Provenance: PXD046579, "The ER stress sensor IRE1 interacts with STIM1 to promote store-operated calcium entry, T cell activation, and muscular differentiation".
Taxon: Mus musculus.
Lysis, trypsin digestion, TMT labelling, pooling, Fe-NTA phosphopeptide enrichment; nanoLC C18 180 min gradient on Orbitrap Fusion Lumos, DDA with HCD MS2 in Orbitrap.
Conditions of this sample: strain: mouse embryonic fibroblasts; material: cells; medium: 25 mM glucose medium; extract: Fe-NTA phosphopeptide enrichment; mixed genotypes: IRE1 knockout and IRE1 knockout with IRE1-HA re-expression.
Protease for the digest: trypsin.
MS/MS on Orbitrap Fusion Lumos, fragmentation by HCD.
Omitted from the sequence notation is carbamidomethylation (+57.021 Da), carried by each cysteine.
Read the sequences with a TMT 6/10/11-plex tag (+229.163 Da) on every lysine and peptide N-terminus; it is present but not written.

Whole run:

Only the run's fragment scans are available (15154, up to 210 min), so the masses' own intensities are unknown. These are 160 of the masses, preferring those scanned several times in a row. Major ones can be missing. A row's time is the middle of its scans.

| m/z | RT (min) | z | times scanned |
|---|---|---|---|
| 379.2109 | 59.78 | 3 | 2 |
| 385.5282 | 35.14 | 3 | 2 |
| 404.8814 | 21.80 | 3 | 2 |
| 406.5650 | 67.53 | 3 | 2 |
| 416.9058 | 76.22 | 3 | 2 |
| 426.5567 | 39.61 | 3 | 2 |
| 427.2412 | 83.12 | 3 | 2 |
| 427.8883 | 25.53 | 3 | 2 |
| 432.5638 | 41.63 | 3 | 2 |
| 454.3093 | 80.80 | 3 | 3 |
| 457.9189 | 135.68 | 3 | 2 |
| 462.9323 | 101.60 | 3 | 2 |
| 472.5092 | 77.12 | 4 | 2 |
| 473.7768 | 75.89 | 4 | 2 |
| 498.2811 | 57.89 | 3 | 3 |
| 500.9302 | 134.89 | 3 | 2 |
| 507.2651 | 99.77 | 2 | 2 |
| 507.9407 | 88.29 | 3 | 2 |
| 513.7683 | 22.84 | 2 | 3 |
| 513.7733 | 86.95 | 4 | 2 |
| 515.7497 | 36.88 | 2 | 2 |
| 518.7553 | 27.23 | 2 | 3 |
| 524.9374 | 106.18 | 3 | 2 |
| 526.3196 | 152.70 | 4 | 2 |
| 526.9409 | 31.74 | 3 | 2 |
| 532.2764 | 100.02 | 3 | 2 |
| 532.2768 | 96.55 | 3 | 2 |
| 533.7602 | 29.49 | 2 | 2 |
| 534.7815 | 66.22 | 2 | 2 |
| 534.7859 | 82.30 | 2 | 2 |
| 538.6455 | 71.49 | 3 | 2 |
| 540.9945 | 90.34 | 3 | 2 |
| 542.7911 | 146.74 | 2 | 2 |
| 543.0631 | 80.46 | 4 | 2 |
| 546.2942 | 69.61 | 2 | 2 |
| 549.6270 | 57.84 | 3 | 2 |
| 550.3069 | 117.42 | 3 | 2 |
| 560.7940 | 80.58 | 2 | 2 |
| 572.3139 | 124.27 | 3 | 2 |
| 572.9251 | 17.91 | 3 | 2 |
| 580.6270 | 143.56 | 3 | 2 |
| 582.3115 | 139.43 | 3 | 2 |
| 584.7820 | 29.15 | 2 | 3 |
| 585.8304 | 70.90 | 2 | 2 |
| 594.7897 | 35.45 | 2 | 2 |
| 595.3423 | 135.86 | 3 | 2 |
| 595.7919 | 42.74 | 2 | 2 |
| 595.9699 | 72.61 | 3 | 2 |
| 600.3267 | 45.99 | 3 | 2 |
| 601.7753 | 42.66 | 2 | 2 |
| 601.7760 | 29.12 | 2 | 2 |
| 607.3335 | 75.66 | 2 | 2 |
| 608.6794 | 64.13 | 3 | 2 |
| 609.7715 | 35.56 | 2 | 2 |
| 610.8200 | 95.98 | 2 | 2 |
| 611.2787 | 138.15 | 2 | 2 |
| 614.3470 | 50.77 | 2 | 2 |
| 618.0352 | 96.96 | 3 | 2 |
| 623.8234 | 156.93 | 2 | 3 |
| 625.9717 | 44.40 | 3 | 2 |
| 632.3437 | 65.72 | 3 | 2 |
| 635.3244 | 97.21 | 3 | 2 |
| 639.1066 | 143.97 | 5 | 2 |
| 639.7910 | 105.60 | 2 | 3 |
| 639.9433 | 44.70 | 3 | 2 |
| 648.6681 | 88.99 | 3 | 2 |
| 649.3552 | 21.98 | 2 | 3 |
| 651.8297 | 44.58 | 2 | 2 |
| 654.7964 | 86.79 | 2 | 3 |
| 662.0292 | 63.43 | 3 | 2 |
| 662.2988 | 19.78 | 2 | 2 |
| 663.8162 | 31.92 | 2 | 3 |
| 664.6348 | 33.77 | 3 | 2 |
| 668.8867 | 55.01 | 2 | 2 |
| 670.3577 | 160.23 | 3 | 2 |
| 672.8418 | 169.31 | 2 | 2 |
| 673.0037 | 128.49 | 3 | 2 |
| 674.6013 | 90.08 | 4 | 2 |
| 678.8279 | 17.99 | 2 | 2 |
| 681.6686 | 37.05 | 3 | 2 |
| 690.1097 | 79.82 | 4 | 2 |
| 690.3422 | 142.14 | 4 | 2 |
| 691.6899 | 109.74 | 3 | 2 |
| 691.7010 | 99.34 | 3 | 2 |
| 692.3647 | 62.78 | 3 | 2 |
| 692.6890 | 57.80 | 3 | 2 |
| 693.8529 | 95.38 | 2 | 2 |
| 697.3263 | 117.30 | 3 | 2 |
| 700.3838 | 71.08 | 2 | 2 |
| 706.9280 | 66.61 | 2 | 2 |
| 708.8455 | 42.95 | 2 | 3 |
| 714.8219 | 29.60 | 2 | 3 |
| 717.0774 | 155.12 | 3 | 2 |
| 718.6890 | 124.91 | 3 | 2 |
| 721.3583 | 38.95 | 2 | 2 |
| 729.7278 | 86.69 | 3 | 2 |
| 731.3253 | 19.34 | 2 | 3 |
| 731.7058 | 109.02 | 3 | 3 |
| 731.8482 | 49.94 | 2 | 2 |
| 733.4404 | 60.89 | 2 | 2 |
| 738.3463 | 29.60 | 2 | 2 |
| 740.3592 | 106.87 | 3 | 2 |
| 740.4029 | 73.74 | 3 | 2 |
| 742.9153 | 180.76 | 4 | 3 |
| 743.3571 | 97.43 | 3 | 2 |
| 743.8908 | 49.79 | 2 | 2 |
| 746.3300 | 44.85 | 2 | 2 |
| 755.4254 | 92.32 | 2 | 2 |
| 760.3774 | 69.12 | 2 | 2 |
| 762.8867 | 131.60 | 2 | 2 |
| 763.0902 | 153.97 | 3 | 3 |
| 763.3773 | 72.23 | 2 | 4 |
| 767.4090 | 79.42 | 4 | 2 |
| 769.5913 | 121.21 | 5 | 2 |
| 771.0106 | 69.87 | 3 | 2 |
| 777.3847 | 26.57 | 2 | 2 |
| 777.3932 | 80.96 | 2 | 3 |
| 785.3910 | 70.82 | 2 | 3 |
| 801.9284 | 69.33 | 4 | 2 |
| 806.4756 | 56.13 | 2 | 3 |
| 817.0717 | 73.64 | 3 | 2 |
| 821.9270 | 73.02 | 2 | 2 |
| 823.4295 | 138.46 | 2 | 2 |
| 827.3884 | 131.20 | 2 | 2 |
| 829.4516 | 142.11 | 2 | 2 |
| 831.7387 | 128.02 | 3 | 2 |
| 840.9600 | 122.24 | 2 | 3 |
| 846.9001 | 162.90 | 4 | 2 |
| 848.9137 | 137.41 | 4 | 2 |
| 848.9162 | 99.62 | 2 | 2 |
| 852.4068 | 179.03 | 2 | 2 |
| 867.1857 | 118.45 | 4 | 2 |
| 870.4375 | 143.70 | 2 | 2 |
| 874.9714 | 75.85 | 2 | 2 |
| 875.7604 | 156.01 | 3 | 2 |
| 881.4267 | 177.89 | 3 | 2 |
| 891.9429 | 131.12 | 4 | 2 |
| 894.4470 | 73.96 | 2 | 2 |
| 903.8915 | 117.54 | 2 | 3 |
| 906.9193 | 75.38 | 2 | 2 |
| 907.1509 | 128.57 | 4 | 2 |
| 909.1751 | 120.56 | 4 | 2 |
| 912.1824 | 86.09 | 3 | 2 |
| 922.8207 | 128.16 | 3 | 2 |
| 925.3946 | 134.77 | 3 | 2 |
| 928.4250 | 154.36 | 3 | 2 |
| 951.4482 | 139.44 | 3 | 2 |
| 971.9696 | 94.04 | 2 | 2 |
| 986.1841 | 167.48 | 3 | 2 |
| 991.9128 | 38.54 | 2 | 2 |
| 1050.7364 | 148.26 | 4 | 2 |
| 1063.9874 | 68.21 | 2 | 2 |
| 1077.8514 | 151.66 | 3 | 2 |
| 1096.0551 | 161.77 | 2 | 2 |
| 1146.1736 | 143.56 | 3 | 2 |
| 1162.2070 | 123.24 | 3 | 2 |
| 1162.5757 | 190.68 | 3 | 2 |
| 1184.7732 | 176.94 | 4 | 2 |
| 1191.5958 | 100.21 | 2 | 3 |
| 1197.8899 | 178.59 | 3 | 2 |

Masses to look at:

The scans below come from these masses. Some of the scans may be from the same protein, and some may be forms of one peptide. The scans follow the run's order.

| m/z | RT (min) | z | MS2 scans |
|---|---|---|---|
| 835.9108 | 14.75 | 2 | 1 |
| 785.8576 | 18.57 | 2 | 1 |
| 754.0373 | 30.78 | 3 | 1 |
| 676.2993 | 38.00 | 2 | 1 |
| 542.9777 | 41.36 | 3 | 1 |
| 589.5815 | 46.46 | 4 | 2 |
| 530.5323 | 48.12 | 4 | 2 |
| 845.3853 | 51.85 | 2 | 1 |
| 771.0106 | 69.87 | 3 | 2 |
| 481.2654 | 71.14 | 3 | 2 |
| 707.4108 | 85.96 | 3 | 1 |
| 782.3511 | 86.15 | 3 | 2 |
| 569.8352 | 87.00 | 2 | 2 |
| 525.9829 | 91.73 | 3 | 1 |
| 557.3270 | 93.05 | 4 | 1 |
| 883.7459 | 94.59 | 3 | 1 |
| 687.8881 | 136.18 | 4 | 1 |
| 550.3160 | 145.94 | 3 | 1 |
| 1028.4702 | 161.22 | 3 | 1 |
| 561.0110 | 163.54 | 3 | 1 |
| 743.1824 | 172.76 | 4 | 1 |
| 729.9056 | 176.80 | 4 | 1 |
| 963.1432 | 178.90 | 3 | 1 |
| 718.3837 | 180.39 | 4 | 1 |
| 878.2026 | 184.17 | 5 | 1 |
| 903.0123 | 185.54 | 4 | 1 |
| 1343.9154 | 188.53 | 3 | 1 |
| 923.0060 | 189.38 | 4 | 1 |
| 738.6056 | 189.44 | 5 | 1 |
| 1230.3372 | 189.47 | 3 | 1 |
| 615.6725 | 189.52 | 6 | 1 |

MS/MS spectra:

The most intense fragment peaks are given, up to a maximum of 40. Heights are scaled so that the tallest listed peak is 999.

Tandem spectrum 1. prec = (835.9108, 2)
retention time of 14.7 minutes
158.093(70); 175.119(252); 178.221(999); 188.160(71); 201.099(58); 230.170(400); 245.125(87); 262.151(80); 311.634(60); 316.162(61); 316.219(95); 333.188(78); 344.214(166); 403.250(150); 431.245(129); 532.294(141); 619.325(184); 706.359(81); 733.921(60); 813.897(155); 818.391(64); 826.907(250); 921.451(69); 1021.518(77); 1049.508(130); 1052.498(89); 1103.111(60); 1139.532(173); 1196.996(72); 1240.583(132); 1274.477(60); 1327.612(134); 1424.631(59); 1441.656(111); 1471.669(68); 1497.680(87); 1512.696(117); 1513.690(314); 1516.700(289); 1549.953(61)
Proposed sequence: NSTSSQSQTSTASR
Conf.: 0.99
From: Pre-mRNA 3'-end-processing factor FIP1 (Fip1l1, Q9D824)
Explained peaks:
y1-NH3	158.093
y1	175.119
cleaved tag	230.170
y2-NH3	245.125
y2	262.151
y3-NH3	316.162
a1	316.219
y3	333.188
b1	344.214
a2	403.250
b2	431.245
b3	532.294
b4	619.325
b5	706.359
prec-H2O^2	826.907
b7	921.451
a8	1021.518
b8	1049.508
y10	1052.498
y11	1139.532
y12	1240.583
y13	1327.612

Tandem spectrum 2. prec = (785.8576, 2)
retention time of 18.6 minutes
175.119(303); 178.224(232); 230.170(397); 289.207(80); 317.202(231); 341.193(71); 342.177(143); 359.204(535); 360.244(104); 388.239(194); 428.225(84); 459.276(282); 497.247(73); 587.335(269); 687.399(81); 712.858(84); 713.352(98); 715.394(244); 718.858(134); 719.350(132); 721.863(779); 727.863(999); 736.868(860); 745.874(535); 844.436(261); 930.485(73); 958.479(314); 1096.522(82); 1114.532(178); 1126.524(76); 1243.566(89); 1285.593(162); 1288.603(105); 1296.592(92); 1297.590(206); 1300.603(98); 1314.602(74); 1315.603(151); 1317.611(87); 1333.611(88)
Proposed sequence: SAAQQENSS(ph)PSR
Conf.: 0.98
From: CDKN2A-interacting protein (Cdkn2aip, Q8BI72)
Explained peaks:
y1	175.119
cleaved tag	230.170
a1	289.207
b1	317.202
y3-H2O	341.193
y3-NH3	342.177
y3	359.204
a2	360.244
b2	388.239
y4-H3PO4	428.225
b3	459.276
b4	587.335
a5	687.399
b5	715.394
prec-H3PO4^2	736.868
b6	844.436
a7	930.485
b7	958.479
b9-H3PO4	1114.532

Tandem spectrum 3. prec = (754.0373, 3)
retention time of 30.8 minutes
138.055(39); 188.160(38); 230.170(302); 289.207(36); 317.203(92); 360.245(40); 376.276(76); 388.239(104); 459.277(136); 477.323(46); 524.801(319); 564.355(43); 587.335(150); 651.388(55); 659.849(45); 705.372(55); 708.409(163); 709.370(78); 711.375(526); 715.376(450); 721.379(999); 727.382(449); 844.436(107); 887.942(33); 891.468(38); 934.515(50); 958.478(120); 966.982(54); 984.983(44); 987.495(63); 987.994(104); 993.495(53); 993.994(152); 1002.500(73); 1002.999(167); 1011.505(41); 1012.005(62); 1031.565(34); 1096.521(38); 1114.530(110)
Relative to scan 2, this peptide measures about 689.39 Da heavier. The peaks in common include that scan's b1, b2, b3, b4, b6 and b7.
Proposed sequence: SAAQQENSS(ph)PSRGSSTK
Conf.: 0.70
Next best: SAAQQENS(ph)SPSRGSSTK, probability 0.30
The site of the modification is ambiguous.
From: CDKN2A-interacting protein (Cdkn2aip, Q8BI72)
Explained peaks under the best match:
cleaved tag	230.170
a1	289.207
b1	317.203
a2	360.245
y1	376.276
b2	388.239
b3	459.277
y2	477.323
y8^2	524.801
y3	564.355
b4	587.335
y4	651.388
y11-H3PO4^2	659.849
y5	708.409
prec-H3PO4^3	721.379
b6	844.436
y15-H3PO4^2	887.942
y7-NH3	934.515
b7	958.478
y8-NH3	1031.565
b9-H3PO4	1114.530

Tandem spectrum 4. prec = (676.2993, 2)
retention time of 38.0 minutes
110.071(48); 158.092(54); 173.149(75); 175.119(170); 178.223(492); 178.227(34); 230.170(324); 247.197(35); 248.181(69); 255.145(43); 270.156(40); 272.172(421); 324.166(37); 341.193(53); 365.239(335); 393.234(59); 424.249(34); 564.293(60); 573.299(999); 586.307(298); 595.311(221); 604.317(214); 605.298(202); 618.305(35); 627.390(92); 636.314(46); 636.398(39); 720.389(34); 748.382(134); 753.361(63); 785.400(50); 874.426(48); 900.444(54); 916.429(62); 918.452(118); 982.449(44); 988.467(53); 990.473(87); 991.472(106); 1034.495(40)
Proposed sequence: YM(ox)SGQTS(ph)PR
Conf.: 0.95
From: Rab5 GDP/GTP exchange factor (Rabgef1, Q9JM13)
Explained peaks:
y1-NH3	158.092
y1	175.119
cleaved tag	230.170
y2-NH3	255.145
y2	272.172
y3-H3PO4	341.193
a1	365.239
b1	393.234
b5-CH4SO	748.382
b7-H3PO4	982.449

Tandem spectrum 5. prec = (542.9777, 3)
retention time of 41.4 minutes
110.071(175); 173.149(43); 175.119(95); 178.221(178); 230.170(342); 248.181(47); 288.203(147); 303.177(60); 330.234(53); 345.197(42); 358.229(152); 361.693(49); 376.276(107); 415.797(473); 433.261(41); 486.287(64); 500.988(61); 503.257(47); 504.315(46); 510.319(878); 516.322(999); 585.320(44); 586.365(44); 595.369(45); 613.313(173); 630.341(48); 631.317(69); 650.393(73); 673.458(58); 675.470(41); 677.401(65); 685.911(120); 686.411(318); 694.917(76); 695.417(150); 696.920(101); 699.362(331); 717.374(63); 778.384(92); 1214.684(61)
Proposed sequence: QQSGS(ph)PKK
Conf.: 0.98
From: CDKN2A-interacting protein (Cdkn2aip, Q8BI72)
Explained peaks:
cleaved tag	230.170
a1	330.234
b1	358.229
y1	376.276
y3^2	415.797
b2	486.287
prec-H3PO4^3	510.319
y7-H3PO4^2	586.365
b4-NH3	613.313
b4	630.341
b5-H3PO4	699.362

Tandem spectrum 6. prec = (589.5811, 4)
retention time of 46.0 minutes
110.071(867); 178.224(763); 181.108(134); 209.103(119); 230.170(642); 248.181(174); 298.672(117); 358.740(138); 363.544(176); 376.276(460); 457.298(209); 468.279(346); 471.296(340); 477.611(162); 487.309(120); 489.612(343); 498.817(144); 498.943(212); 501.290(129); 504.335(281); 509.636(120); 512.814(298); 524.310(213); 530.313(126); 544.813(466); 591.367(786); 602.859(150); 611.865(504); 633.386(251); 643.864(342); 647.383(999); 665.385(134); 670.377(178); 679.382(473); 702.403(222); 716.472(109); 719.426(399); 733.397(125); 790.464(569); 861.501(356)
Proposed sequence: EKPQM(ox)PTAHAAQSQK
Conf.: 0.99
From: Ubiquitin-associated protein 2 (Ubap2, Q91VX2)
Explained peaks:
imm. H	110.071
internal-AH-CO	181.108
internal-AH	209.103
cleaved tag	230.170
b2^2	358.740
y1	376.276
b4^2	471.296
y2-NH3	487.309
b9^3	498.943
y2	504.335
b5^2	544.813
y3	591.367
b7^2	643.864
b8-H2O^2	670.377
b8^2	679.382
y4-NH3	702.403
b2	716.472
y4	719.426
y5	790.464
y6	861.501

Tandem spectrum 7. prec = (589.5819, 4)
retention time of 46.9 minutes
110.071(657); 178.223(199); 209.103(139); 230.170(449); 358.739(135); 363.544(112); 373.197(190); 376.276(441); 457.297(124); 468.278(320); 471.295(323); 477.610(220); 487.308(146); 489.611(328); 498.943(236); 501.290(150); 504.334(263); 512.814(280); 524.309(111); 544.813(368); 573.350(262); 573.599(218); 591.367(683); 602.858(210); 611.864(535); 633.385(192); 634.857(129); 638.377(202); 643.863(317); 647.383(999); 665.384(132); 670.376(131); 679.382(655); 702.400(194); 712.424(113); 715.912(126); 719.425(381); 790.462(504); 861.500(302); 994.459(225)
Same precursor as scan 6. Recurring here: that scan's b8^2, b9^3, y1, y2, y3, y4, y5 and y6.
Proposed sequence: EKPQM(ox)PTAHAAQSQK
Conf.: 0.99
From: Ubiquitin-associated protein 2 (Ubap2, Q91VX2)
Explained peaks:
imm. H	110.071
internal-AH	209.103
cleaved tag	230.170
b2^2	358.739
y1	376.276
b4^2	471.295
y2-NH3	487.308
b9^3	498.943
y2	504.334
b5^2	544.813
y3	591.367
b7-H2O^2	634.857
b7^2	643.863
b8-H2O^2	670.376
b8^2	679.382
y4-NH3	702.400
y4	719.425
y5	790.462
y6	861.500

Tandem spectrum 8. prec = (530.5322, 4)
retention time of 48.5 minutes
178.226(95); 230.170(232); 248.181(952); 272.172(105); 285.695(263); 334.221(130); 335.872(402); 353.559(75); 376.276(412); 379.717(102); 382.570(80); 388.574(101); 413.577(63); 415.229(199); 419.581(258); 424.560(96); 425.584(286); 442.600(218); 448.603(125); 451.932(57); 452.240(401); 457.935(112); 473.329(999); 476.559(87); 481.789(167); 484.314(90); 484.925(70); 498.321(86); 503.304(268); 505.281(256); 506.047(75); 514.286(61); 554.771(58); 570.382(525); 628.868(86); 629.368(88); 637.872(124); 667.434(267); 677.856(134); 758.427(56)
Proposed sequence: not identified

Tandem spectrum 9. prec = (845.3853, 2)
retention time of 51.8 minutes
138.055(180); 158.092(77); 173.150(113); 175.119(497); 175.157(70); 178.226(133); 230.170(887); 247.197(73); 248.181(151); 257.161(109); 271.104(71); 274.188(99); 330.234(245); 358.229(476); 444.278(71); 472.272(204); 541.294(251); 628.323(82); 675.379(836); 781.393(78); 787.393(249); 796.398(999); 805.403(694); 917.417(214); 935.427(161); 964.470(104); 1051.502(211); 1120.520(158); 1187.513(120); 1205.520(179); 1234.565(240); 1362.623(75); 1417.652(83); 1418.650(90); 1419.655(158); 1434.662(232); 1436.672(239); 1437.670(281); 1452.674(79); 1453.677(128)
Proposed sequence: QNS(ph)SSSDSGGSIVR
Conf.: 0.98
From: Epidermal growth factor receptor kinase substrate 8 (Eps8, Q08509)
Explained peaks:
y1-NH3	158.092
y1	175.119
cleaved tag	230.170
y2-NH3	257.161
y2	274.188
a1	330.234
b1	358.229
a2	444.278
b2	472.272
b3-H3PO4	541.294
b4-H3PO4	628.323
y7	675.379
prec-H3PO4^2	796.398
b7-H3PO4	917.417
y10	964.470
y11	1051.502
y12-H3PO4	1120.520
b11-H3PO4	1205.520
y13-H3PO4	1234.565

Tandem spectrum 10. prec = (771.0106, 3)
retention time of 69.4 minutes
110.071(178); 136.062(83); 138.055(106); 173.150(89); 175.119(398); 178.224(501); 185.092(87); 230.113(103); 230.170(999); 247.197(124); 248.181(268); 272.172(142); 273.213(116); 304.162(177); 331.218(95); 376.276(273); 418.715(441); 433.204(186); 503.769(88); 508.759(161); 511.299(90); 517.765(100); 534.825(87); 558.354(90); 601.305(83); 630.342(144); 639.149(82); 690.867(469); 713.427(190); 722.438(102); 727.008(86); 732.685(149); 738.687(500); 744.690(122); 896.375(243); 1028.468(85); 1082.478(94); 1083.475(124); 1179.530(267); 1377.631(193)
Proposed sequence: ERDHS(ph)PTPSVFNSDEER
Conf.: 0.99
From: Pre-mRNA 3'-end-processing factor FIP1 (Fip1l1, Q9D824)
Explained peaks:
imm. H	110.071
y1	175.119
cleaved tag	230.170
y2	304.162
a1	331.218
b5-H3PO4^2	418.715
y3	433.204
b7-H3PO4^2	517.765
b3	630.342
y7	896.375
y9	1082.478
y9+i	1083.475
y10	1179.530
y12	1377.631

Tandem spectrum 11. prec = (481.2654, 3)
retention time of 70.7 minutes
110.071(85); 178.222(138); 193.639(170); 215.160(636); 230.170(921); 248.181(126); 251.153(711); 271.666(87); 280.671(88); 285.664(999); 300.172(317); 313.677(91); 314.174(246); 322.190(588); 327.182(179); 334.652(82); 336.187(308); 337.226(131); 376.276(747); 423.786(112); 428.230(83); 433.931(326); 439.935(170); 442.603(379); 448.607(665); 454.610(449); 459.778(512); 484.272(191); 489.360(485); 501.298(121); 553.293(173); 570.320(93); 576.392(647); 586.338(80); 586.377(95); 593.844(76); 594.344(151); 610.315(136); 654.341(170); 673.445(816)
Proposed sequence: RDS(ph)TPSLK
Conf.: 0.95
From: Low density lipoprotein receptor adapter protein 1 (Ldlrap1, Q8C142)
Explained peaks:
b1^2	193.639
cleaved tag	230.170
b2^2	251.153
b3-H3PO4^2	285.664
b3^2	334.652
b4-H3PO4^2	336.187
y4^2	337.226
y1	376.276
b6-H3PO4^2	428.230
prec-H3PO4^3	448.607
b2-NH3	484.272
y2	489.360
b2	501.298
b3-H3PO4	570.320
y3	576.392
y4	673.445

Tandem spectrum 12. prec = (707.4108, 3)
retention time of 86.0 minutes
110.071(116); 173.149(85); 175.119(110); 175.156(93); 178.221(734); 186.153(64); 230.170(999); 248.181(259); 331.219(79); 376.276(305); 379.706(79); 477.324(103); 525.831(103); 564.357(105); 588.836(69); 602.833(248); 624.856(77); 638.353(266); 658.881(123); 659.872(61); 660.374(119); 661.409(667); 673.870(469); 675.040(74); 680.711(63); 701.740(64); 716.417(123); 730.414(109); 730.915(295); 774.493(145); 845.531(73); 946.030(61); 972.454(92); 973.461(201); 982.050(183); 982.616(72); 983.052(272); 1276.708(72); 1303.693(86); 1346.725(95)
Proposed sequence: TGNSEKEAALPSTK
Conf.: 0.99
From: Pre-mRNA 3'-end-processing factor FIP1 (Fip1l1, Q9D824)
Explained peaks:
cleaved tag	230.170
b1	331.219
y1	376.276
y2	477.324
y3	564.357
b7^2	602.833
b8^2	638.353
y4	661.409
b9^2	673.870
prec-NH3^3	701.740
b10^2	730.414
y5	774.493
y6	845.531
b9	1346.725

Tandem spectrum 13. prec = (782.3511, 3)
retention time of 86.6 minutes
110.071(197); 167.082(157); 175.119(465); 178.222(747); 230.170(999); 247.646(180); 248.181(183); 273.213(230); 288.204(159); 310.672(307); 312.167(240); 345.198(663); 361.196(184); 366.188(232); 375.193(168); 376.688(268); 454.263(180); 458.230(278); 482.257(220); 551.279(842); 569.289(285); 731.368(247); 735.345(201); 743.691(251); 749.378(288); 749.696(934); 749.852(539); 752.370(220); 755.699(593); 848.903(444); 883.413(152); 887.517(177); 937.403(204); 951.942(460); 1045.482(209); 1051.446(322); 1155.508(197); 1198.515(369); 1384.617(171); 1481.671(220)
Proposed sequence: DHS(ph)PTPSVFNSDEERYR
Conf.: 0.50
Next best: DHSPT(ph)PSVFNSDEERYR, probability 0.45
The site of the modification is ambiguous.
From: Pre-mRNA 3'-end-processing factor FIP1 (Fip1l1, Q9D824)
Explained peaks under the best match:
imm. H	110.071
y1	175.119
cleaved tag	230.170
y3^2	247.646
y4^2	312.167
b1	345.198
b5-H3PO4^2	375.193
y5^2	376.688
a2	454.263
b2	482.257
b3-H3PO4	551.279
y5-NH3	735.345
b5-H3PO4	749.378
prec-H3PO4^3	749.696
y12^2	749.852
y5	752.370
y14^2	848.903
y15-H3PO4^2	883.413
y7-NH3	937.403
y16-H3PO4^2	951.942
y8-NH3	1051.446
y9-NH3	1198.515
y11-NH3	1384.617
y12-NH3	1481.671

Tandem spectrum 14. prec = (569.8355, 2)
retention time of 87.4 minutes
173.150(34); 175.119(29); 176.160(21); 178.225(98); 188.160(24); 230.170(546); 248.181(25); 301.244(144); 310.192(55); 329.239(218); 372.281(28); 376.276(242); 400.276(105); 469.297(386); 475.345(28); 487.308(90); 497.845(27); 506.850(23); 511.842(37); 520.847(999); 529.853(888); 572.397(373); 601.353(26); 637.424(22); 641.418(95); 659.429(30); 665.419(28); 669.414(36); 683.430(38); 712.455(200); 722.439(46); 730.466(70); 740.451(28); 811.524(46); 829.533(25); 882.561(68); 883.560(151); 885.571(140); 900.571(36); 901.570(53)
Proposed sequence: VRTPGSHR
Conf.: 0.55
From: Zinc finger protein Eos (Ikzf4, Q8C208), if the peptide is right
Explained peaks:
y1	175.119
cleaved tag	230.170
a1	301.244
b1	329.239
b4-H2O	665.419
b4	683.430
b5-H2O	722.439
b5	740.451

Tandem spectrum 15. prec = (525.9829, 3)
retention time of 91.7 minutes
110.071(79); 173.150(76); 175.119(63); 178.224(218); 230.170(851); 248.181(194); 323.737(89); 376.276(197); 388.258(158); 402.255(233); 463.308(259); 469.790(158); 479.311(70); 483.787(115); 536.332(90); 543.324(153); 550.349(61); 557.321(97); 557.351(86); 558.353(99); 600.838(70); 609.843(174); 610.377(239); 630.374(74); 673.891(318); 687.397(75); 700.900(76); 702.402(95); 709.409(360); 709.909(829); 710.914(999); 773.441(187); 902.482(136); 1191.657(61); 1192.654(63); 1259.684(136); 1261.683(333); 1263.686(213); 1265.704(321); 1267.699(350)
Proposed sequence: SKEYFSK
Conf.: 0.99
From: Peroxiredoxin-1 (Prdx1, P35700) (or a close relative)
Explained peaks:
cleaved tag	230.170
y1	376.276
b3^2	402.255
y2	463.308
b4^2	483.787
b5^2	557.321
b6^2	600.838
y3	610.377
y6^2	630.374
y4	773.441
y5	902.482

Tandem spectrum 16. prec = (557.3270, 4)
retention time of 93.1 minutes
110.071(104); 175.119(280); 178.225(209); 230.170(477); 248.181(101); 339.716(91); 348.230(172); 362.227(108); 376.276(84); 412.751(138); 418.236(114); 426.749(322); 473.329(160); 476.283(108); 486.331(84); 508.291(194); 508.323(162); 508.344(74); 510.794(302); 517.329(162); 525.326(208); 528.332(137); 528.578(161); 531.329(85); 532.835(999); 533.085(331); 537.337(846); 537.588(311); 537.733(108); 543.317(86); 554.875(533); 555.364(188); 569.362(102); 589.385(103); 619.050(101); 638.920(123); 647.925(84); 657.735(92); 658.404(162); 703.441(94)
Proposed sequence: RISHEVS(ph)PVKPIAVR
Conf.: 0.90
From: DISP complex protein LRCH3 (Lrch3, Q8BVU0)
Explained peaks:
imm. H	110.071
y1	175.119
cleaved tag	230.170
b4^2	362.227
b5-NH3^2	418.236
b5^2	426.749
b6^2	476.283
b7-H3PO4^2	510.794
prec-H3PO4^4	532.835
prec-H3PO4^4+i	533.085
y8^2	554.875
y5	555.364
b3-NH3	569.362
y9-H3PO4^2	589.385
y10-H3PO4^2	638.920
y11-H3PO4^2	703.441

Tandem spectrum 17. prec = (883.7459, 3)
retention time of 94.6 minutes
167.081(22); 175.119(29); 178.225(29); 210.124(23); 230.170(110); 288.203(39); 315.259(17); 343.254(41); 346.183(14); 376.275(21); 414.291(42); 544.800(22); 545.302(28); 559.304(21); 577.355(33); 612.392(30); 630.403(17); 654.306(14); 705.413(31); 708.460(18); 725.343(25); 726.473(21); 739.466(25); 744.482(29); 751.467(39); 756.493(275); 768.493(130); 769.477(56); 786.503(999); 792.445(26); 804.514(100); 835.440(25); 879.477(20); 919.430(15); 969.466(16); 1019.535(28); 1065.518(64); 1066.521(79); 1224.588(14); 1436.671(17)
Proposed sequence: IAYQSSAS(ph)PPDSAPGSVANGHGGGR
Conf.: 0.75
Next best: IAYQSSASPPDS(ph)APGSVANGHGGGR, probability 0.10
The site of the modification is ambiguous.
From: Ubiquitin-associated protein 2 (Ubap2, Q91VX2)
Explained peaks under the best match:
y1	175.119
cleaved tag	230.170
a1	315.259
b1	343.254
y4	346.183
b2	414.291
b3	577.355
y7	654.306
b4	705.413
y8	725.343
b5	792.445
b6	879.477
b8-H3PO4	1019.535
y12	1065.518
y12+i	1066.521

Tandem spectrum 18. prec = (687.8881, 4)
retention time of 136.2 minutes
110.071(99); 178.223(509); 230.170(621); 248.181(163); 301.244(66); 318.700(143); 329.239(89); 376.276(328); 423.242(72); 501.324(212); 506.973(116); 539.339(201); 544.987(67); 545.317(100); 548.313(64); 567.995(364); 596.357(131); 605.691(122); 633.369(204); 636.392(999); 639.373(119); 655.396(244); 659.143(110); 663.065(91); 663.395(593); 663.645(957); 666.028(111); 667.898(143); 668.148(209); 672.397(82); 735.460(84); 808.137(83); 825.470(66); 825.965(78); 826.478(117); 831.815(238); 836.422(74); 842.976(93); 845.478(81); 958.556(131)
Proposed sequence: VSEVKPTYRNS(ph)ITVPYK
Conf.: 0.50
Next best: VSEVKPTYRNSIT(ph)VPYK, probability 0.25; VSEVKPT(ph)YRNSITVPYK, probability 0.25
The site of the modification is ambiguous.
From: Transcriptional activator protein Pur-alpha (Pura, P42669)
Explained peaks under the best match:
cleaved tag	230.170
a1	301.244
y3^2	318.700
b1	329.239
y1	376.276
b5^2	501.324
b9^3	506.973
y2	539.339
b10^3	544.987
b3	545.317
y3	636.392
prec-H3PO4^4	663.395
prec-H3PO4^4+i	663.645
y4	735.460
y12-H3PO4^2	825.470
y12-H3PO4^2+i	825.965
b13-H3PO4^2	958.556

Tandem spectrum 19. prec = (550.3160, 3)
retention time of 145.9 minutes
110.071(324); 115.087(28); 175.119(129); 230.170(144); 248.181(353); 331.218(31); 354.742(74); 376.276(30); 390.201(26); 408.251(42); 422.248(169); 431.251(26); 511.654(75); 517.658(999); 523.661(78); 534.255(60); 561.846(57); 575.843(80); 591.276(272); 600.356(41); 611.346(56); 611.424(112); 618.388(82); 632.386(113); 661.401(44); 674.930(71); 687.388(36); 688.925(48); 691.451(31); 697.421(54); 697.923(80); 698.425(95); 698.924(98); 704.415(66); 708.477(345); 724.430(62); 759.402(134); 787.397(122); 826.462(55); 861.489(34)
Proposed sequence: TLS(ph)SSRPPLLLR
Conf.: 0.40
Next best: TLSS(ph)SRPPLLLR, probability 0.35; TLSSS(ph)RPPLLLR, probability 0.20; T(ph)LSSSRPPLLLR, probability 0.05
The site of the modification is ambiguous.
From: Eukaryotic elongation factor 2 kinase (Eef2k, O08796)
Explained peaks under the best match:
y1	175.119
cleaved tag	230.170
b1	331.218
y6^2	354.742
b6-H3PO4^2	422.248
prec-H3PO4^3	517.658
b9-H3PO4^2	575.843
b4-H3PO4	600.356
y5	611.424
b10-H3PO4^2	632.386
b5-H3PO4	687.388
b11-H3PO4^2	688.925
y6-NH3	691.451
y6	708.477

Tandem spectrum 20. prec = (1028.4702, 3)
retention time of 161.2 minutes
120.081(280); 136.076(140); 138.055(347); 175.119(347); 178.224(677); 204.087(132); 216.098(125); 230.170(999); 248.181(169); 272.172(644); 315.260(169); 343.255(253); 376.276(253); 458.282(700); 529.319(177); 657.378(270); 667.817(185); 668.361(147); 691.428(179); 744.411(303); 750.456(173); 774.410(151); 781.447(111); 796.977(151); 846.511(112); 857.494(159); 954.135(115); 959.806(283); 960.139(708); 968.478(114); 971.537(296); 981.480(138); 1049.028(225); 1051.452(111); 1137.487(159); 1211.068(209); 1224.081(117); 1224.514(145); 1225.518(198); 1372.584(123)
Proposed sequence: LDAQSLNLSQEDFDRYM(ox)SGQTS(ph)PR
Conf.: 0.65
Next best: LDAQSLNLSQEDFDRYM(ox)S(ph)GQTSPR, probability 0.10; LDAQSLNLS(ph)QEDFDRYM(ox)SGQTSPR, probability 0.10
The site of the modification is ambiguous.
From: Rab5 GDP/GTP exchange factor (Rabgef1, Q9JM13), if the peptide is right
Explained peaks under the best match:
imm. F	120.081
imm. Y	136.076
y1	175.119
cleaved tag	230.170
y2	272.172
a1	315.260
b1	343.255
b2	458.282
b3	529.319
b4	657.378
b5	744.411
b6	857.494
b7	971.537

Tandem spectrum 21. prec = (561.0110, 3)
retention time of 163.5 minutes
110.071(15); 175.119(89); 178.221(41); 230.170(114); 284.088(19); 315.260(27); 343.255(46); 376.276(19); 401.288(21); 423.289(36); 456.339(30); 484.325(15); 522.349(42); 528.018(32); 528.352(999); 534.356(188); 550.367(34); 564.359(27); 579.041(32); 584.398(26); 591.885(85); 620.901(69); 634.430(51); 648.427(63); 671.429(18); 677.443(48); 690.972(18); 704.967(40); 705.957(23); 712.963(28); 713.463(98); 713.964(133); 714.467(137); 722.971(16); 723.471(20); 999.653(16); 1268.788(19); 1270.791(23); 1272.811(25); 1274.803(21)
Proposed sequence: LLQSAKT(ph)ILR
Conf.: 0.99
From: Eukaryotic elongation factor 2 kinase (Eef2k, O08796)
Explained peaks:
y1	175.119
cleaved tag	230.170
a1	315.260
b1	343.255
y3	401.288
b2	456.339
y4-H3PO4	484.325
prec-H3PO4^3	528.352
b6^2	550.367
y8-H3PO4^2	564.359
b3	584.398
b7-H3PO4^2	591.885
y9-H3PO4^2	620.901
b8-H3PO4^2	648.427
b4	671.429
b9-H3PO4^2	704.967
y7-H3PO4	999.653

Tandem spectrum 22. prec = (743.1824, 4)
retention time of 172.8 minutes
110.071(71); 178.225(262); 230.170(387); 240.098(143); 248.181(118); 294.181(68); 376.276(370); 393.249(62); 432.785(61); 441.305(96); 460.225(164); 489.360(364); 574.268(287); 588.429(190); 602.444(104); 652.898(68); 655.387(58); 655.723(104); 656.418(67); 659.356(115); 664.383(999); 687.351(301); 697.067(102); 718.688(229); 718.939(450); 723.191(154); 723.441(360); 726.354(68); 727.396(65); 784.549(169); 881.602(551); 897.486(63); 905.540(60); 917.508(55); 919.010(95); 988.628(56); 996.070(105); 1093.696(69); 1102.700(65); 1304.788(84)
Proposed sequence: DDNLPLTEAVRPKT(ph)PPVVIK
Conf.: 0.95
Next best: DDNLPLT(ph)EAVRPKTPPVVIK, probability 0.05
The site of the modification is ambiguous.
From: Synapse-associated protein 1 (Syap1, Q9D5V6)
Explained peaks under the best match:
cleaved tag	230.170
internal-PPV	294.181
y1	376.276
internal-PPVV	393.249
y6^2	441.305
b2	460.225
y2	489.360
b3	574.268
y3	588.429
a4	659.356
b4	687.351
prec-H3PO4^4	718.688
prec-H3PO4^4+i	718.939
b11^2	727.396
y5	784.549
y6	881.602
b6	897.486
b14-H3PO4^2	996.070

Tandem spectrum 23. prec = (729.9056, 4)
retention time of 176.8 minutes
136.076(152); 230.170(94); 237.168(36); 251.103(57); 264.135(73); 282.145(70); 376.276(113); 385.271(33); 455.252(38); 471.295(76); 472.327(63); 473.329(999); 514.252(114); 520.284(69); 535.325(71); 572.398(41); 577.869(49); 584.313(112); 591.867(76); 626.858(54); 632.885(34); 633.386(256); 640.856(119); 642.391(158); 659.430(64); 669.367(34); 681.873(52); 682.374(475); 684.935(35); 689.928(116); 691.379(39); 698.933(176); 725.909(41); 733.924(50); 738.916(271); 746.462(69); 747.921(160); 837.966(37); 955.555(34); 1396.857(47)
Proposed sequence: KLS(ph)GDQITLPTTVDYSSVPK
Conf.: 0.99
From: Receptor-binding cancer antigen expressed on SiSo cells (Ebag9, Q9D0V7)
Explained peaks:
imm. Y	136.076
cleaved tag	230.170
y2^2	237.168
internal-YS	251.103
y1	376.276
b3-H3PO4^2	385.271
b5-H3PO4^2	471.295
y2	473.329
internal-PTTVD	514.252
b5^2	520.284
b6-H3PO4^2	535.325
y3	572.398
b6^2	584.313
b7-H3PO4^2	591.867
b7^2	640.856
y4	659.430
b8-H2O^2	682.374
b8^2	691.379
b9-H3PO4^2	698.933
b9-H2O^2	738.916
y5	746.462
b9^2	747.921
b11-H2O^2	837.966
b14-H3PO4^2	955.555
b9-H3PO4	1396.857

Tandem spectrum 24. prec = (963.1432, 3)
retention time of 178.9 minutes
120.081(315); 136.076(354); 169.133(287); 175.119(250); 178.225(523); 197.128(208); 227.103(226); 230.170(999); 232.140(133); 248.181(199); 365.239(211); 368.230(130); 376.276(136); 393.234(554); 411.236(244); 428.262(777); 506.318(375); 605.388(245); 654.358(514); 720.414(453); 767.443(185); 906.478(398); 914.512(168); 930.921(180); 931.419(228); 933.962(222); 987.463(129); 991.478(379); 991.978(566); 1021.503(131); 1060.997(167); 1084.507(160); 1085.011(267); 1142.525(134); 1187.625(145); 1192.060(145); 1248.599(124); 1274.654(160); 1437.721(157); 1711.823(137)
Proposed sequence: YIVDADDRSGEYSCIFLPEPVGR
Conf.: 0.99
From: Basigin (Bsg, P18572)
Explained peaks:
imm. F	120.081
imm. Y	136.076
internal-PV-CO	169.133
y1	175.119
internal-PV	197.128
internal-PE	227.103
cleaved tag	230.170
y2	232.140
a1	365.239
b1	393.234
y4-NH3	411.236
y4	428.262
b2	506.318
b3	605.388
y6	654.358
b4	720.414
y7	767.443
b6	906.478
y8	914.512
b14^2	930.921
b14^2+i	931.419
y16^2	933.962
b15^2	987.463
y17^2	991.478
y17^2+i	991.978
b7	1021.503
b16^2	1060.997
y19^2	1084.507
y19^2+i	1085.011
y10	1187.625
y11	1274.654
y12	1437.721

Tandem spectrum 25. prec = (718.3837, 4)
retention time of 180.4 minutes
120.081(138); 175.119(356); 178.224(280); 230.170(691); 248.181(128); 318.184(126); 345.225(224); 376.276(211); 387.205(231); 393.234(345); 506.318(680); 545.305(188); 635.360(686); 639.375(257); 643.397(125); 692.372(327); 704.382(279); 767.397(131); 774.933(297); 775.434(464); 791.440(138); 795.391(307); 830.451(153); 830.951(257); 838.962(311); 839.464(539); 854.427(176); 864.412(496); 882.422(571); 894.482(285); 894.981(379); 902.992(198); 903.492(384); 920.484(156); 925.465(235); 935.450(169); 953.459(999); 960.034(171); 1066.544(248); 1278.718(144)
Proposed sequence: YLECSALQQDGVKEVFAEAVR
Conf.: 0.99
From: Rho-related GTP-binding protein RhoG (Rhog, P84096)
Explained peaks:
imm. F	120.081
y1	175.119
cleaved tag	230.170
internal-VFA	318.184
y3	345.225
b1	393.234
b2	506.318
y5	545.305
b3	635.360
y9^2	639.375
internal-GVKE	643.397
y6	692.372
a4	767.397
y12^2	774.933
y12^2+i	775.434
y7	791.440
b4	795.391
y13-NH3^2	830.451
y13-NH3^2+i	830.951
y13^2	838.962
y13^2+i	839.464
a5	854.427
b5-H2O	864.412
b5	882.422
y14-NH3^2	894.482
y14-NH3^2+i	894.981
y14^2	902.992
y14^2+i	903.492
y8	920.484
a6	925.465
b6-H2O	935.450
b6	953.459
b7	1066.544

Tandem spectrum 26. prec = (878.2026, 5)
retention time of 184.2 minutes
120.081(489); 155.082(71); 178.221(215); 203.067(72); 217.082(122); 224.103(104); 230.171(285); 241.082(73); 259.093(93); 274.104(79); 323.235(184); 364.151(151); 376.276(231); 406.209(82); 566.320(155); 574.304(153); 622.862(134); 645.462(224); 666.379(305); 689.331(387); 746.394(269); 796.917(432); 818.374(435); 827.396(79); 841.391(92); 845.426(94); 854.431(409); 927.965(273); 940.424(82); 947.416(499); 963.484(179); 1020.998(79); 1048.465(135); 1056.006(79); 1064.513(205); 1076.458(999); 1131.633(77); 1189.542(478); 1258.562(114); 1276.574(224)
Proposed sequence: SQEDEEEISTS(ph)PGVSEFVSDAFDTCSLNQEDLRK
Conf.: 0.80
Next best: SQEDEEEISTSPGVS(ph)EFVSDAFDTCSLNQEDLRK, probability 0.10
The site of the modification is ambiguous.
From: Synapse-associated protein 1 (Syap1, Q9D5V6)
Explained peaks under the best match:
imm. F	120.081
internal-PG	155.082
internal-SD	203.067
internal-SE	217.082
cleaved tag	230.171
internal-EE-H2O	241.082
internal-EE	259.093
internal-SDA	274.104
y3^2	323.235
internal-SEF	364.151
y1	376.276
y7^2	566.320
b3	574.304
y8^2	622.862
y3	645.462
y9^2	666.379
b4	689.331
y10^2	746.394
y11^2	796.917
b5	818.374
y12-H2O^2	845.426
y12^2	854.431
y13^2	927.965
b6	947.416
y14^2	963.484
y15^2	1020.998
a7	1048.465
y16-NH3^2	1056.006
y16^2	1064.513
b7	1076.458
y7	1131.633
b8	1189.542
b9-H2O	1258.562
b9	1276.574

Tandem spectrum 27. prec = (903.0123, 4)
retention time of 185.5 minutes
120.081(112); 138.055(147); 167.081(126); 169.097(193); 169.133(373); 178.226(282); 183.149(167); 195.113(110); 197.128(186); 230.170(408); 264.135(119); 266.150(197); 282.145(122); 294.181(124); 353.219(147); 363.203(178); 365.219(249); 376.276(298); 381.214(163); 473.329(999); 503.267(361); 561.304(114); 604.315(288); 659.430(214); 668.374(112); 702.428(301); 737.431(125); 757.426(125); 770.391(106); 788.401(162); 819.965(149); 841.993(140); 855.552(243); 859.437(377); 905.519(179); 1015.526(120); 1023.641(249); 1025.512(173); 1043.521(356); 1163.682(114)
Proposed sequence: SADTPSAPSPPPTPAPVPVPLPPSVPAPVSVPK
Conf.: 0.90
From: Epidermal growth factor receptor kinase substrate 8 (Eps8, Q08509)
Explained peaks:
internal-AP	169.097
internal-PV-CO	169.133
internal-PP	195.113
internal-PV	197.128
cleaved tag	230.170
internal-PSP-H2O	264.135
internal-PAP	266.150
internal-PSP	282.145
internal-PVP	294.181
internal-PAPV	365.219
y1	376.276
internal-PPSV	381.214
y2	473.329
b3	503.267
internal-PPPTPA	561.304
b4	604.315
y4	659.430
y12^2	702.428
b6-H2O	770.391
b6	788.401
y6	855.552
b7	859.437
a9	1015.526
y8	1023.641
b9-H2O	1025.512
b9	1043.521

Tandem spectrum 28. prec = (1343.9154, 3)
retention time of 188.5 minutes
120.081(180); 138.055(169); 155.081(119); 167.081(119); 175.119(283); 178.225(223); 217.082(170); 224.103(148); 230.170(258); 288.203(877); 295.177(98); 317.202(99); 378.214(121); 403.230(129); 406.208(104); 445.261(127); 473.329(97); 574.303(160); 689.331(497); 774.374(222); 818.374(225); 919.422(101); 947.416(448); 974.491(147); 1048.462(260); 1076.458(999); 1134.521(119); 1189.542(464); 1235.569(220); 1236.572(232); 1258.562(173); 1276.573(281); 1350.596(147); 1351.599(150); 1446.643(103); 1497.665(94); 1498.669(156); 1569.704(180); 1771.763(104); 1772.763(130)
Proposed sequence: SQEDEEEISTS(ph)PGVSEFVSDAFDTCSLNQEDLR
Conf.: 0.75
Next best: SQEDEEEISTSPGVSEFVS(ph)DAFDTCSLNQEDLR, probability 0.10; SQEDEEEISTSPGVS(ph)EFVSDAFDTCSLNQEDLR, probability 0.10
The site of the modification is ambiguous.
From: Synapse-associated protein 1 (Syap1, Q9D5V6)
Explained peaks under the best match:
imm. F	120.081
internal-PG	155.081
y1	175.119
internal-SE	217.082
cleaved tag	230.170
y2	288.203
b1	317.202
y3	403.230
b2	445.261
b3	574.303
b4	689.331
y6	774.374
b5	818.374
a6	919.422
b6	947.416
y8	974.491
a7	1048.462
b7	1076.458
y9	1134.521
b8	1189.542
y10	1235.569
y10+i	1236.572
b9-H2O	1258.562
b9	1276.573
y11	1350.596
y11+i	1351.599
b11-H3PO4	1446.643
y12	1497.665
y12+i	1498.669

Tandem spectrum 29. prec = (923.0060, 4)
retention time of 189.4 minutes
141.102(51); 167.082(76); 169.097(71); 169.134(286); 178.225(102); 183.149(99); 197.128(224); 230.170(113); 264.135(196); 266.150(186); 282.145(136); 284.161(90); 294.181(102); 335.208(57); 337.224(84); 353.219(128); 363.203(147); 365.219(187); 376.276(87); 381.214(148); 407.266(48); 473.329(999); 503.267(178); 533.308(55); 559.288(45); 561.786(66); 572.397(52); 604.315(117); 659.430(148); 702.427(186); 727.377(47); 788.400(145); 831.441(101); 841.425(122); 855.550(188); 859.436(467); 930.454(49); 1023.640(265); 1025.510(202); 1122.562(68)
Compared with scan 27, the neutral mass is about 79.97 Da heavier. Shared peaks include scan 27's b6, b7, y1, y2, y4, y6, y8 and y12^2.
Proposed sequence: SADTPSAPS(ph)PPPTPAPVPVPLPPSVPAPVSVPK
Conf.: 0.90
From: Epidermal growth factor receptor kinase substrate 8 (Eps8, Q08509)
Explained peaks:
internal-AP-CO	141.102
internal-AP	169.097
internal-PV-CO	169.134
internal-PV	197.128
cleaved tag	230.170
internal-PPS-H2O	264.135
internal-PAP	266.150
internal-PPS	282.145
internal-PSV	284.161
internal-PVP	294.181
internal-PAPV	365.219
y1	376.276
internal-PPSV	381.214
internal-PVPL	407.266
y2	473.329
b3	503.267
y3	572.397
b4	604.315
y4	659.430
y12^2	702.427
b6	788.400
a7	831.441
b7-H2O	841.425
y6	855.550
b7	859.436
y8	1023.640
b9-H3PO4	1025.510
b10-H3PO4	1122.562

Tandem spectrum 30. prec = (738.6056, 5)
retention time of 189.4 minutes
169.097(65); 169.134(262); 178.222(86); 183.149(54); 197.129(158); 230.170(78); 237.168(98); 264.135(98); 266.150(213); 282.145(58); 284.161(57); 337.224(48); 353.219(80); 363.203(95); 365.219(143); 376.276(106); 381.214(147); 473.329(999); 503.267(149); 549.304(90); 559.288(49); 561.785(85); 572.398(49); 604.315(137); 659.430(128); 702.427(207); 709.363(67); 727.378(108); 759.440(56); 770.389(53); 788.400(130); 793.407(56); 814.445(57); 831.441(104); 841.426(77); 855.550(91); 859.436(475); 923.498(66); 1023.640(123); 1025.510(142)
The same neutral mass as scan 29, in a different charge state and at about the same time. The peaks in common include scan 29's b7, y1, y2, y3, y4, y6, y8 and y12^2.
Proposed sequence: SADTPSAPS(ph)PPPTPAPVPVPLPPSVPAPVSVPK
Conf.: 0.90
From: Epidermal growth factor receptor kinase substrate 8 (Eps8, Q08509)
Explained peaks:
internal-AP	169.097
internal-PV-CO	169.134
internal-PV	197.129
cleaved tag	230.170
y2^2	237.168
internal-PPS-H2O	264.135
internal-PAP	266.150
internal-PPS	282.145
internal-PSV	284.161
internal-PAPV	365.219
y1	376.276
internal-PPSV	381.214
y2	473.329
b3	503.267
internal-PPSVPA	549.304
y3	572.398
b4	604.315
y4	659.430
y12^2	702.427
b6-H2O	770.389
b6	788.400
a7	831.441
b7-H2O	841.426
y6	855.550
b7	859.436
y8	1023.640
b9-H3PO4	1025.510

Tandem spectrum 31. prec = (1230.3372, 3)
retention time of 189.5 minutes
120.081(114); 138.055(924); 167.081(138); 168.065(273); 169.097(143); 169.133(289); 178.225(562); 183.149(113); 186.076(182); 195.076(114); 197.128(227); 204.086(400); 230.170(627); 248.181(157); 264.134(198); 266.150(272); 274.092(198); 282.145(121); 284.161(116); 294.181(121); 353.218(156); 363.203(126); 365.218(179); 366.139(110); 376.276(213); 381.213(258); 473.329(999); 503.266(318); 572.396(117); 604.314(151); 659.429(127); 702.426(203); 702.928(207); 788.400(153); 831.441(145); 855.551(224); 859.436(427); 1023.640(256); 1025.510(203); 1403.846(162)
Same neutral mass as scan 30, in a different charge state and at about the same time. Recurring here: scan 30's b7, y1, y2, y3, y4, y6, y8 and y12^2.
Proposed sequence: SADTPSAPS(ph)PPPTPAPVPVPLPPSVPAPVSVPK
Conf.: 0.80
Next best: SADTPSAPSPPPT(ph)PAPVPVPLPPSVPAPVSVPK, probability 0.10
The site of the modification is ambiguous.
From: Epidermal growth factor receptor kinase substrate 8 (Eps8, Q08509)
Explained peaks under the best match:
cleaved tag	230.170
internal-PPS-H2O	264.134
internal-PAP	266.150
internal-PPS	282.145
internal-PSV	284.161
internal-PVP	294.181
internal-PAPV	365.218
y1	376.276
internal-PPSV	381.213
y2	473.329
b3	503.266
y3	572.396
b4	604.314
y4	659.429
y12^2	702.426
y12^2+i	702.928
b6	788.400
a7	831.441
y6	855.551
b7	859.436
y8	1023.640
b9-H3PO4	1025.510
y12	1403.846

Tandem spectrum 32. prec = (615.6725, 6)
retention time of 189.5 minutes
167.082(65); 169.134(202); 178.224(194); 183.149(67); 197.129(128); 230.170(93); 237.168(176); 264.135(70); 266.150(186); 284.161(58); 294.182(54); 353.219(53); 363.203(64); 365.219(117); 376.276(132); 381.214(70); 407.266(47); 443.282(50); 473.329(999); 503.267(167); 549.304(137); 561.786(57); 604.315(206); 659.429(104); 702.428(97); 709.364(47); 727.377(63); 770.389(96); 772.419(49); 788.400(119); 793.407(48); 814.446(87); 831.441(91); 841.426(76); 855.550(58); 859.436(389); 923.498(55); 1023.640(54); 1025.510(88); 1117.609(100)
The same neutral mass as scan 30, in a different charge state and at about the same time. Shared peaks include scan 30's b7, y1, y2, y2^2, y4, y6, y8 and y12^2.
Proposed sequence: SADTPSAPS(ph)PPPTPAPVPVPLPPSVPAPVSVPK
Conf.: 0.85
From: Epidermal growth factor receptor kinase substrate 8 (Eps8, Q08509)
Explained peaks:
internal-PV-CO	169.134
internal-PV	197.129
cleaved tag	230.170
y2^2	237.168
internal-PAP	266.150
internal-PSV	284.161
internal-PVP	294.182
internal-PAPV	365.219
y1	376.276
internal-PPSV	381.214
internal-PVPL	407.266
y2	473.329
b3	503.267
internal-PPSVPA	549.304
b4	604.315
y4	659.429
y12^2	702.428
b6-H2O	770.389
b6	788.400
a7	831.441
b7-H2O	841.426
y6	855.550
b7	859.436
y8	1023.640
b9-H3PO4	1025.510

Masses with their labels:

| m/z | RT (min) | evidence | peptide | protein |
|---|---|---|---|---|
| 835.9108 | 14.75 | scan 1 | NSTSSQSQTSTASR | Fip1l1 |
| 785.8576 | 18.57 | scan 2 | SAAQQENSS(ph)PSR | Cdkn2aip |
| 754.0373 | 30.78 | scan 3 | SAAQQENSS(ph)PSRGSSTK (site uncertain) | Cdkn2aip |
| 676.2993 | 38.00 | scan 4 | YM(ox)SGQTS(ph)PR | Rabgef1 |
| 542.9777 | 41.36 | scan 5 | QQSGS(ph)PKK | Cdkn2aip |
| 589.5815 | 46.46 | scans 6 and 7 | EKPQM(ox)PTAHAAQSQK | Ubap2 |
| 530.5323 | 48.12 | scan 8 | no label | - |
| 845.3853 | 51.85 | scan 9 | QNS(ph)SSSDSGGSIVR | Eps8 |
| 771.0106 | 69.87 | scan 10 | ERDHS(ph)PTPSVFNSDEER | Fip1l1 |
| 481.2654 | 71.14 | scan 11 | RDS(ph)TPSLK | Ldlrap1 |
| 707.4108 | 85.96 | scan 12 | TGNSEKEAALPSTK | Fip1l1 |
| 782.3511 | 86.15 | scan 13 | DHS(ph)PTPSVFNSDEERYR (site uncertain) | Fip1l1 |
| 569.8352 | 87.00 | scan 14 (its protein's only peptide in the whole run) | VRTPGSHR (uncertain) | Ikzf4, if the peptide is right (rests on one peptide) |
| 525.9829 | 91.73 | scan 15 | SKEYFSK | Prdx1 (or a close relative) |
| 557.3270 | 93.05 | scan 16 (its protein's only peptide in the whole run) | RISHEVS(ph)PVKPIAVR | Lrch3 (rests on one peptide) |
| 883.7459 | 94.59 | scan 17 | IAYQSSAS(ph)PPDSAPGSVANGHGGGR (site uncertain) | Ubap2 |
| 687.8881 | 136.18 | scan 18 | VSEVKPTYRNS(ph)ITVPYK (site uncertain) | Pura |
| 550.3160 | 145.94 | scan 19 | TLS(ph)SSRPPLLLR (site uncertain) | Eef2k |
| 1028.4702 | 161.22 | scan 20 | LDAQSLNLSQEDFDRYM(ox)SGQTS(ph)PR (uncertain) | Rabgef1, if the peptide is right |
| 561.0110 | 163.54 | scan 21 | LLQSAKT(ph)ILR | Eef2k |
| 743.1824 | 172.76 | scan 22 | DDNLPLTEAVRPKT(ph)PPVVIK (site uncertain) | Syap1 |
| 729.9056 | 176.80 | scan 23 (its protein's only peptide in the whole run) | KLS(ph)GDQITLPTTVDYSSVPK | Ebag9 (rests on one peptide) |
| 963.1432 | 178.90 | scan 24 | YIVDADDRSGEYSCIFLPEPVGR | Bsg |
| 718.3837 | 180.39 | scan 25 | YLECSALQQDGVKEVFAEAVR | Rhog |
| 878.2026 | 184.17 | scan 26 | SQEDEEEISTS(ph)PGVSEFVSDAFDTCSLNQEDLRK (site uncertain) | Syap1 |
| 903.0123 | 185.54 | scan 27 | SADTPSAPSPPPTPAPVPVPLPPSVPAPVSVPK | Eps8 |
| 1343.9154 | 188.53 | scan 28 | SQEDEEEISTS(ph)PGVSEFVSDAFDTCSLNQEDLR (site uncertain) | Syap1 |
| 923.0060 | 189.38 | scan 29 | SADTPSAPS(ph)PPPTPAPVPVPLPPSVPAPVSVPK | Eps8 |
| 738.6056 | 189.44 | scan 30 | SADTPSAPS(ph)PPPTPAPVPVPLPPSVPAPVSVPK | Eps8 |
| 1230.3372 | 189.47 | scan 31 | SADTPSAPS(ph)PPPTPAPVPVPLPPSVPAPVSVPK (site uncertain) | Eps8 |
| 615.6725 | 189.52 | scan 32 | SADTPSAPS(ph)PPPTPAPVPVPLPPSVPAPVSVPK | Eps8 |

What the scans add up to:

- Scans 1, 10, 12 and 13: 4 peptides of Pre-mRNA 3'-end-processing factor FIP1 (Fip1l1, Q9D824). These scans cover residues 217-230, 249-262 and 475-493 of its 581 residues.
- Scans 2, 3 and 5: 3 peptides of CDKN2A-interacting protein (Cdkn2aip, Q8BI72). These scans cover residues 161-177 and 258-265 of its 563 residues.
- Scans 6, 7 and 17: 2 peptides of Ubiquitin-associated protein 2 (Ubap2, Q91VX2). These scans cover residues 15-29 and 627-651 of its 1132 residues.
- Scans 9, 27, 29, 30, 31 and 32: 2 peptides of Epidermal growth factor receptor kinase substrate 8 (Eps8, Q08509). These scans cover residues 616-648 and 656-669 of its 821 residues.
- Scans 19 and 21: 2 peptides of Eukaryotic elongation factor 2 kinase (Eef2k, O08796). These scans cover residues 341-350 and 363-374 of its 724 residues.
- Scans 22, 26 and 28: 3 peptides of Synapse-associated protein 1 (Syap1, Q9D5V6). These scans cover residues 249-268 and 273-306 of its 365 residues.